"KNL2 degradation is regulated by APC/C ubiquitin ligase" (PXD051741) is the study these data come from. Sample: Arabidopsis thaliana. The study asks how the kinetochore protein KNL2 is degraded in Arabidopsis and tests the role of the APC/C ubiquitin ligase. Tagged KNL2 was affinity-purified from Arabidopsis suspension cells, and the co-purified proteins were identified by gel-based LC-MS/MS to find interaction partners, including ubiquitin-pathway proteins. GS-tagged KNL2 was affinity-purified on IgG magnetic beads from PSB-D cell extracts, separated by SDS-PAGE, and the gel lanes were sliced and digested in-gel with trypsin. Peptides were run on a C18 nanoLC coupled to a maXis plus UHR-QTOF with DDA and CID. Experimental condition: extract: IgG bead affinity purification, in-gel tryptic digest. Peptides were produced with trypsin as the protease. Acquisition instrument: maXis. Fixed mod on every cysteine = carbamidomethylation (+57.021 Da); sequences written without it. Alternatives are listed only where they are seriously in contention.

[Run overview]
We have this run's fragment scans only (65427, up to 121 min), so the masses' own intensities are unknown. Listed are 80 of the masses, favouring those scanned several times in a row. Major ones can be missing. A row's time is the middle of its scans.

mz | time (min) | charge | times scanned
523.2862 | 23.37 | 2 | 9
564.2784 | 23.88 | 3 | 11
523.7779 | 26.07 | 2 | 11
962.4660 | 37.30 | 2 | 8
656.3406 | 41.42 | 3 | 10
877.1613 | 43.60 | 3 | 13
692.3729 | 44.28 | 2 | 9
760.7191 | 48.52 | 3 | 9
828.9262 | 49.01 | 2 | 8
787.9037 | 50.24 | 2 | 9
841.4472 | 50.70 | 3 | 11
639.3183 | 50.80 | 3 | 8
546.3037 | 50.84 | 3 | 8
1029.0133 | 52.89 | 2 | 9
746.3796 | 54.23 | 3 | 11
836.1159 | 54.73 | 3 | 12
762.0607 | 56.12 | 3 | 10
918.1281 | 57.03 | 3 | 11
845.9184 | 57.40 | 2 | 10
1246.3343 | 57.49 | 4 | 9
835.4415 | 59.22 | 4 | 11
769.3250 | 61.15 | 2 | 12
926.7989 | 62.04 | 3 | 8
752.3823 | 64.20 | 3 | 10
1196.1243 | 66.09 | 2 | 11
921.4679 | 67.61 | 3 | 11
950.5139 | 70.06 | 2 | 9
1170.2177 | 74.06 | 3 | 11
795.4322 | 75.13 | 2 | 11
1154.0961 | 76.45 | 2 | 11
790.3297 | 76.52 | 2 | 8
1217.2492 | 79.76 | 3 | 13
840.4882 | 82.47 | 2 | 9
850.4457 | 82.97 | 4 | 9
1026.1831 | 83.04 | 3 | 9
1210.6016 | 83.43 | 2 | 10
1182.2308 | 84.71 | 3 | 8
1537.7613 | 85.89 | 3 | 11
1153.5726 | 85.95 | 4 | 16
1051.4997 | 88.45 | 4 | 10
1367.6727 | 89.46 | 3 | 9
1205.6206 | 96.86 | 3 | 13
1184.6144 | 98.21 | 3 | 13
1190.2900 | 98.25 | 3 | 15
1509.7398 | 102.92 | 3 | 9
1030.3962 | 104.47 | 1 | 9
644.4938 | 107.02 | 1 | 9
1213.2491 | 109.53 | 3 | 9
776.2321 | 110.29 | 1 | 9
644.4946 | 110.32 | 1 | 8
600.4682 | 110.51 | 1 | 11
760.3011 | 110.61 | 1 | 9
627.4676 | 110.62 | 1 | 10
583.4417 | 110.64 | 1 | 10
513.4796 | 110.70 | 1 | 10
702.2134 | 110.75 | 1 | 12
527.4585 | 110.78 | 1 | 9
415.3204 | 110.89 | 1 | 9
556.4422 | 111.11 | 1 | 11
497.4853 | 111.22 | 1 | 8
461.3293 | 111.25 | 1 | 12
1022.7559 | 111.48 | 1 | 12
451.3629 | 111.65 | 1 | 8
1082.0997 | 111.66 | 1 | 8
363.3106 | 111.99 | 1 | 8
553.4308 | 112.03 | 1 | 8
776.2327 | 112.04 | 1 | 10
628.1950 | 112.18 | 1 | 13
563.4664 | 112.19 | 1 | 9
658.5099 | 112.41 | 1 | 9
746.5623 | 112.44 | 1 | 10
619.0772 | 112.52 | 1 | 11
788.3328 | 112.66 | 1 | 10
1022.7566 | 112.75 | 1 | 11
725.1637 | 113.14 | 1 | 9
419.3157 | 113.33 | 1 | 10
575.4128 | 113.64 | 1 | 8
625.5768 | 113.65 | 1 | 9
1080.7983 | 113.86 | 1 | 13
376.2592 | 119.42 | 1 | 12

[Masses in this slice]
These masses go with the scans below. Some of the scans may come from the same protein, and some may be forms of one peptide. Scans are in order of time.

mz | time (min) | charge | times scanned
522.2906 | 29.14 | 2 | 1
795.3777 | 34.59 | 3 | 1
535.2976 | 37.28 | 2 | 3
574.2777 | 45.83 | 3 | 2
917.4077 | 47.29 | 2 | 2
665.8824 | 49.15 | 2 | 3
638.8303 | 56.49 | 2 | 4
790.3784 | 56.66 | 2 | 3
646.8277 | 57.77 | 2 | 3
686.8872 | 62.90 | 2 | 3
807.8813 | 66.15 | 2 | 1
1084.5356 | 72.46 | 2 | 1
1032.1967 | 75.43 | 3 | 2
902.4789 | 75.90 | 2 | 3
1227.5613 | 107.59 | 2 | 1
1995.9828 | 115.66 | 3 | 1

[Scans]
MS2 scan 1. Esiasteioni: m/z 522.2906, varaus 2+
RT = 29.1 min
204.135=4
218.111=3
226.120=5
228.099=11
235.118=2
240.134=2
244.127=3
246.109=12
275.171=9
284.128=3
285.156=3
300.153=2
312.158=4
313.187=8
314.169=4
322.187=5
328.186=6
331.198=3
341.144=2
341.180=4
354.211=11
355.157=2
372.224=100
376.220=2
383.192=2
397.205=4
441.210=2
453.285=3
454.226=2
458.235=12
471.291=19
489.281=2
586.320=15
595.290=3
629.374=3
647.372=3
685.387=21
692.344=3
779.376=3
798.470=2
Fragment assignments:
ion	m/z
y4	372.224
y7	685.387
y5	471.291
y6	586.320
b3	246.109
y4-H2O	354.211
b3-H2O	228.099
y3	275.171
int(IVD)	328.186
int(PAG)	226.120
y2	204.135
int(VDV)	314.169
b4-H2O	341.180
int(DVP)	312.158
a3	218.111
y8	798.470
int(DVPA)	383.192
Best hit: TGSIVDVPAGK - 99%
Protein: ATP synthase subunit alpha, mitochondrial (ATPA, P92549)

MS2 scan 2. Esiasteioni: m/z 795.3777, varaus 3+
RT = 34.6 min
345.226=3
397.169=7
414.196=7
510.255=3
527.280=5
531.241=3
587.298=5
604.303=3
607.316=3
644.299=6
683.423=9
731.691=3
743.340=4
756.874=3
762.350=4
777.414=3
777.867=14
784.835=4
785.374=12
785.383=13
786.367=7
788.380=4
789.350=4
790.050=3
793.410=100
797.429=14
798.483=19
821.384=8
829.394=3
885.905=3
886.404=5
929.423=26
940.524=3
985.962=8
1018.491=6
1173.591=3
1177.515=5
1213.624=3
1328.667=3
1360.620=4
Fragment assignments:
ion	m/z
y17 2+	929.423
y14 2+	777.867
y18 2+	985.962
y15 2+	821.384
b4-NH3	397.169
b4	414.196
b5	527.280
y16 2+ iso1	886.404
b5-NH3	510.255
y16 2+	885.905
Best hit: LGNELSESPSFSDGLHSSEHVR - 60%
Protein: Uncharacterized protein (AXX17_At3g44550, A0A178V8C7), if the peptide is right

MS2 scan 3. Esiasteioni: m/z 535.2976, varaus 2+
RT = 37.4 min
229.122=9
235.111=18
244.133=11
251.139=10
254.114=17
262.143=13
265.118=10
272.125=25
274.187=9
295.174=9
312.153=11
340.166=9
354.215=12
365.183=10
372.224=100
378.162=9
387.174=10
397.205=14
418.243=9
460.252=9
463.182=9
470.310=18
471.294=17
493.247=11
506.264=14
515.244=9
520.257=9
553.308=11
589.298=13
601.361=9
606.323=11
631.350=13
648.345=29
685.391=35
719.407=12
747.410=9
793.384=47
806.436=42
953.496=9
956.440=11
Fragment assignments:
ion	m/z
y4	372.224
y7	685.391
b3	272.125
y5	471.294
b3-H2O	254.114
y4-H2O	354.215
a3	244.133
int(DVP)	312.153
Best hit: (+26)-TGSIVDVPAGK - 40%
Protein: ATP synthase subunit alpha, mitochondrial (ATPA, P92549), if the peptide is right

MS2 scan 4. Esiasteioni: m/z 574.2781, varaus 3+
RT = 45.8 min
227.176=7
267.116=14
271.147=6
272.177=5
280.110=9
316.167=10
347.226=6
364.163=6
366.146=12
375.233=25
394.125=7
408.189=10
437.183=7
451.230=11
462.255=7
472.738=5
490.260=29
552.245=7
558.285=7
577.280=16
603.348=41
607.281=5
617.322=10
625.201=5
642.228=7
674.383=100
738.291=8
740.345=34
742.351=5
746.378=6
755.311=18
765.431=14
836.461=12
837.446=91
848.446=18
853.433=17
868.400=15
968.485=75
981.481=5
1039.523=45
Fragment assignments:
ion	m/z
y6	740.345
b7	755.311
y7	853.433
y5	577.280
b8	868.400
b7-NH3	738.291
b6	642.228
y4	462.255
y3	347.226
y13 2+	746.378
b9	981.481
b6-NH3	625.201
Best hit: DNGM(ox)HALIIYDDLSK - 99%
Protein: ATP synthase subunit alpha, mitochondrial (ATPA, P92549)

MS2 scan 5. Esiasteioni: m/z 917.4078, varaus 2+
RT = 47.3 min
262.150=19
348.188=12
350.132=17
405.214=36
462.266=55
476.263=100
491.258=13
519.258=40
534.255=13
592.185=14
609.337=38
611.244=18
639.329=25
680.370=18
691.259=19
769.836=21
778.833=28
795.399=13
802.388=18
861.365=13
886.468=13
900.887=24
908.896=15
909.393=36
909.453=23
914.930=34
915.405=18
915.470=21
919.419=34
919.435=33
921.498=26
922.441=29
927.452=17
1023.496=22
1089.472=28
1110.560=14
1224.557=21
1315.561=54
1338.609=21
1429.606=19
Fragment assignments:
ion	m/z
y4	476.263
y11	1315.561
b4	519.258
b3	405.214
y9	1089.472
y5	639.329
y12	1429.606
precursor-NH3 2+	908.896
Best hit: LYQNPEGDDYYPFGR - 90%
Protein: Uncharacterized protein (AXX17_At3g44550, A0A178V8C7)

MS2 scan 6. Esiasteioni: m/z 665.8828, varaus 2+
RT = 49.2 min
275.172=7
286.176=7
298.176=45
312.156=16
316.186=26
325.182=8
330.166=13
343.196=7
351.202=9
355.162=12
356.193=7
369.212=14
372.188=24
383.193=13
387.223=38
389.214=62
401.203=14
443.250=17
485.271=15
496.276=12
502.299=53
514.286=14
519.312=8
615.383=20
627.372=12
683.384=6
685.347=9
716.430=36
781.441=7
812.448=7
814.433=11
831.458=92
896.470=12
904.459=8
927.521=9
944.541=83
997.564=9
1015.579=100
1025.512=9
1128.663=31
Fragment assignments:
ion	m/z
y9	1015.579
y7	831.458
y8	944.541
y3	389.214
y4	502.299
b3-H2O	298.176
b4	387.223
y6	716.430
y10	1128.663
b3	316.186
y3-NH3	372.188
y5	615.383
int(IDTI)	443.250
int(IDT-H2O)	312.156
y4-NH3	485.271
b4-H2O	369.212
int(AIDT)	401.203
int(IDT)	330.166
y7-NH3	814.433
y9-H2O	997.564
y8-NH3	927.521
int(LNQ)	356.193
int(TIA)	286.176
y2	275.172
Best hit: TTIAIDTILNQK - 99%
Protein: ATP synthase subunit alpha, mitochondrial (ATPA, P92549)

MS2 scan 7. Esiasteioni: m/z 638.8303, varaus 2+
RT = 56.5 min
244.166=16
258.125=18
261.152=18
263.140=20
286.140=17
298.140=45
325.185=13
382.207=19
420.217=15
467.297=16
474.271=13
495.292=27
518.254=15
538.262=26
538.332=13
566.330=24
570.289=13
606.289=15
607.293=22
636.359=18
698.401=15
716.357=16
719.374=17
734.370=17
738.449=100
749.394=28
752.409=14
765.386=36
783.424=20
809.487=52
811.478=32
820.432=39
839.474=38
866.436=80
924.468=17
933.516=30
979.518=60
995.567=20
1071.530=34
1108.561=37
Fragment assignments:
ion	m/z
y7	866.436
y8	979.518
b3	298.140
y9	1108.561
y6	765.386
y4	538.262
Best hit: (+26)-AAELTNLFESR - 80%
Protein: ATP synthase subunit alpha, mitochondrial (ATPA, P92549), if the peptide is right

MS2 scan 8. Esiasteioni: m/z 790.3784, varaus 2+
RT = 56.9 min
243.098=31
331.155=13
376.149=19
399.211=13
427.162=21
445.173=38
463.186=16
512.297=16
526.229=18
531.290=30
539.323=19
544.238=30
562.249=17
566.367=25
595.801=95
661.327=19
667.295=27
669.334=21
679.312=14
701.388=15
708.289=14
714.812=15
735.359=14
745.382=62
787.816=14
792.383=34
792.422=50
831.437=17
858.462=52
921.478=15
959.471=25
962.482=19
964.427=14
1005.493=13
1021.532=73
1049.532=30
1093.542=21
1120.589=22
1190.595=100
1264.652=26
Fragment assignments:
ion	m/z
y10	1190.595
y10 2+	595.801
b2	243.098
b5	544.238
y11 2+	669.334
y9	1093.542
b5-H2O	526.229
y4	512.297
int(PGDVFY)	679.312
y3	399.211
Best hit: (ac)-EAFPGDVFYLHSR - 80%
Protein: ATP synthase subunit alpha, mitochondrial (ATPA, P92549), if the peptide is right

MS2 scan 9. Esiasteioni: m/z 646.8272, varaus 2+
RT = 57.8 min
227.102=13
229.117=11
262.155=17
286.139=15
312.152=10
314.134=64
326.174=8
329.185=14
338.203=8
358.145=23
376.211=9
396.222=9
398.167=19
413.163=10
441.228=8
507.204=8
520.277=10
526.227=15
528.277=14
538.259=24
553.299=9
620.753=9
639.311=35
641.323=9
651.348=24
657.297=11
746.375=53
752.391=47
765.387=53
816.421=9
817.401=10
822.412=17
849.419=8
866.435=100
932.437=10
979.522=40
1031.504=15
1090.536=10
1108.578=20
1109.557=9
Fragment assignments:
ion	m/z
y7	866.435
b3	314.134
y6	765.387
y8	979.522
y5	651.348
y4	538.259
y9	1108.578
y2	262.155
b9	1031.504
a3	286.139
b5	528.277
y9-H2O	1090.536
y5 2+	326.174
y7-NH3	849.419
Best hit: (ac)-AAELTNLFESR - 85%
Protein: ATP synthase subunit alpha, mitochondrial (ATPA, P92549)

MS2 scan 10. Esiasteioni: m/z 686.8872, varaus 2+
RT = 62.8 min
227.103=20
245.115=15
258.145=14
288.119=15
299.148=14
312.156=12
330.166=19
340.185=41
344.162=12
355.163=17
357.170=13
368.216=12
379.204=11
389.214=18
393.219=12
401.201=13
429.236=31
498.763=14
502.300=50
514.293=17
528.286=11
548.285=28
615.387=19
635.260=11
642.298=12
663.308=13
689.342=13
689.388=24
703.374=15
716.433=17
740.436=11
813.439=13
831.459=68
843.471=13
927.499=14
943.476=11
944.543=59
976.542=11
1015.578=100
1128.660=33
Against scan 6, the neutral mass is about 42.01 Da heavier. Recurring here: that scan's y3, y4, y5, y6, y7, y8, y9 and y10. Shifted by that mass: scan 6's b4 to 429.236.
Fragment assignments:
ion	m/z
y9	1015.578
y7	831.459
y8	944.543
y4	502.300
b3-H2O	340.185
y10	1128.660
b4	429.236
b2-H2O	227.103
y5	615.387
int(IDT)	330.166
y3	389.214
y6	716.433
b2	245.115
y2-NH3	258.145
y7-H2O	813.439
int(AIDT)	401.201
int(IDT-H2O)	312.156
Best hit: (ac)-TTIAIDTILNQK - 85%
Protein: ATP synthase subunit alpha, mitochondrial (ATPA, P92549)

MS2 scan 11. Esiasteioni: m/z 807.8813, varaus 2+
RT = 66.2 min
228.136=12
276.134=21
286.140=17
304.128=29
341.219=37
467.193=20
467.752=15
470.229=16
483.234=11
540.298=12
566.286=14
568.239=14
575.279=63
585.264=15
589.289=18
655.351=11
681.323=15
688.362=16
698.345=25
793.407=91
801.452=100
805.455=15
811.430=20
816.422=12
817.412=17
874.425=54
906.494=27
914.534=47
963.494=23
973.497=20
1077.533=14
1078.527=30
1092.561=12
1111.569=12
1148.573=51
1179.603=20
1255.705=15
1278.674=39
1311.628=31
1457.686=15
Fragment assignments:
ion	m/z
y10	1148.573
y11	1311.628
b2	304.128
y8	963.494
a2	276.134
b3	467.193
y5	589.289
y6	688.362
y9	1077.533
y7	816.422
Best hit: (ac)-NFYANFQVDEIGR - 75%
Protein: ATP synthase subunit alpha, mitochondrial (ATPA, P92549), if the peptide is right

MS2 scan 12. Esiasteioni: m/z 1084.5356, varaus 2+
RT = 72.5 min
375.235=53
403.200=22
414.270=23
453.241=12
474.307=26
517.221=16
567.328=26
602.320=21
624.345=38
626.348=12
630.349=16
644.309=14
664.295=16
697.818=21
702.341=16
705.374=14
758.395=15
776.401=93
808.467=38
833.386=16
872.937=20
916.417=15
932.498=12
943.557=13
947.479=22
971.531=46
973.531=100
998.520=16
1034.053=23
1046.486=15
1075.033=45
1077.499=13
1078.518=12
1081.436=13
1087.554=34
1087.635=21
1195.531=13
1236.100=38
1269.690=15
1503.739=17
Fragment assignments:
ion	m/z
y9	973.531
precursor-H2O 2+	1075.033
y4	414.270
y18 2+	947.479
y15	1503.739
y6	630.349
b4	517.221
b5	664.295
b10	1081.436
Best hit: CIWGFGDGSTIPVFDTPIGK with an M+1 precursor - 75%
Protein: Bifunctional nitrilase/nitrile hydratase NIT4 (NIT4, P46011), if the peptide is right

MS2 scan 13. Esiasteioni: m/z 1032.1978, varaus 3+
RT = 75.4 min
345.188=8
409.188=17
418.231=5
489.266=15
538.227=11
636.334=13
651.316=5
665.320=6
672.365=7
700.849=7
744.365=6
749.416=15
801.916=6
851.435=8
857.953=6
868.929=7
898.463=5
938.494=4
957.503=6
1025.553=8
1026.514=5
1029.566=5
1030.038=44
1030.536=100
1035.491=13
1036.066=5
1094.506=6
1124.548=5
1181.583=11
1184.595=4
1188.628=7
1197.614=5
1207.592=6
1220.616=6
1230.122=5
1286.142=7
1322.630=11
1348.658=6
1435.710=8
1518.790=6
Fragment assignments:
ion	m/z
y7	749.416
y5	489.266
y6	636.334
y11	1181.583
b11	1025.553
b12	1188.628
y16 2+	868.929
y4	418.231
precursor-NH3 3+	1026.514
y22 2+	1184.595
Best hit: VVSVGDGIAQVYGLNEIQAGEM(ox)VLFAN(deam)GVK - 85%
Protein: ATP synthase subunit alpha, mitochondrial (ATPA, P92549)

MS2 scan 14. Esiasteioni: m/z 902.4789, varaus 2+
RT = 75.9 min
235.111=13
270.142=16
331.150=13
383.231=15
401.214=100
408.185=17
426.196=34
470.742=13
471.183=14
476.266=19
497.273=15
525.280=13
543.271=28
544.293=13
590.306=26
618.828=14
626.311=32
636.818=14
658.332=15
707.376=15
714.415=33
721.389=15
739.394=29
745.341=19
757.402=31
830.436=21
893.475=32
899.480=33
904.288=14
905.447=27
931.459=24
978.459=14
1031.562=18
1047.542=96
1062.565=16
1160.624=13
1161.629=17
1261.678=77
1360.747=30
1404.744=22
Fragment assignments:
ion	m/z
y3	401.214
y9	1047.542
y11	1261.678
b5-H2O	426.196
y6	714.415
b7-H2O	626.311
precursor-H2O 2+	893.475
b8	757.402
y12	1360.747
b8-H2O	739.394
b6	543.271
y10 iso1	1161.629
y4-NH3	497.273
y10	1160.624
Best hit: EGGSLVTLFADSLLPER - 90%
Protein: Nuclear pore complex protein NUP88 (NUP88, Q9FFK6)

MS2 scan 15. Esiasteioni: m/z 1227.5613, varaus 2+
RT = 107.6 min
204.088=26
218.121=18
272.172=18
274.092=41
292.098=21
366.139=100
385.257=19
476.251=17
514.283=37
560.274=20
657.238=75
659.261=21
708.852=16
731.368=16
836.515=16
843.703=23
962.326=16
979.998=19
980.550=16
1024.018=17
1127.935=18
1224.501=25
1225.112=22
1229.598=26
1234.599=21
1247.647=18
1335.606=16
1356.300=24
Fragment assignments: none made
Best hit: no confident match

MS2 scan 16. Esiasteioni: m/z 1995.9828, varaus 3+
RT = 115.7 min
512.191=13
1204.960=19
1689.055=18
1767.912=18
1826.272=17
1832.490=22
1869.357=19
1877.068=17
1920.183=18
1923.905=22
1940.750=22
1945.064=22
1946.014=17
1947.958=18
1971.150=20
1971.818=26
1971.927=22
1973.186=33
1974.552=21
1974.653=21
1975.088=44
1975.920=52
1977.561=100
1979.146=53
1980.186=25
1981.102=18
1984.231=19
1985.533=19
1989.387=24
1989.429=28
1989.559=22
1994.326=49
Fragment assignments: none made
Best hit: unassigned

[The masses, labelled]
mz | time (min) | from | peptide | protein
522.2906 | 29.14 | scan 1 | TGSIVDVPAGK | ATPA
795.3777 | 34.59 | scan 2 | LGNELSESPSFSDGLHSSEHVR (uncertain) | Uncharacterized protein (A0A178V8C7), if the peptide is right
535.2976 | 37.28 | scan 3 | (+26)-TGSIVDVPAGK (only a guess) | ATPA, if the peptide is right
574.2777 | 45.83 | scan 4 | DNGM(ox)HALIIYDDLSK | ATPA
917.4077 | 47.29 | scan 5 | LYQNPEGDDYYPFGR | Uncharacterized protein (A0A178V8C7)
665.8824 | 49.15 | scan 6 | TTIAIDTILNQK | ATPA
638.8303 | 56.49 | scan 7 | (+26)-AAELTNLFESR (uncertain) | ATPA, if the peptide is right
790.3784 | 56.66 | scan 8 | (ac)-EAFPGDVFYLHSR (uncertain) | ATPA, if the peptide is right
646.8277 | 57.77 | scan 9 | (ac)-AAELTNLFESR | ATPA
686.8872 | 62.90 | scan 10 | (ac)-TTIAIDTILNQK | ATPA
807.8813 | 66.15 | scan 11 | (ac)-NFYANFQVDEIGR (uncertain) | ATPA, if the peptide is right
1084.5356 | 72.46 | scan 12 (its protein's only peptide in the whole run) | CIWGFGDGSTIPVFDTPIGK with an M+1 precursor (uncertain) | NIT4, if the peptide is right (rests on one peptide)
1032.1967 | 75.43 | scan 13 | VVSVGDGIAQVYGLNEIQAGEM(ox)VLFAN(deam)GVK | ATPA
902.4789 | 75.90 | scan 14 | EGGSLVTLFADSLLPER | NUP88
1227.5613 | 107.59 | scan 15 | unknown | -
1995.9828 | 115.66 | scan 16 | unknown | -

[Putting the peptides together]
- Scans 1, 4, 6, 9, 10 and 13: 5 peptides of ATP synthase subunit alpha, mitochondrial (ATPA, P92549). These scans cover residues 7-17, 33-62, 93-103, 178-189 and 262-276 of its 507 residues. Scans 3, 7, 8 and 11 may belong here too.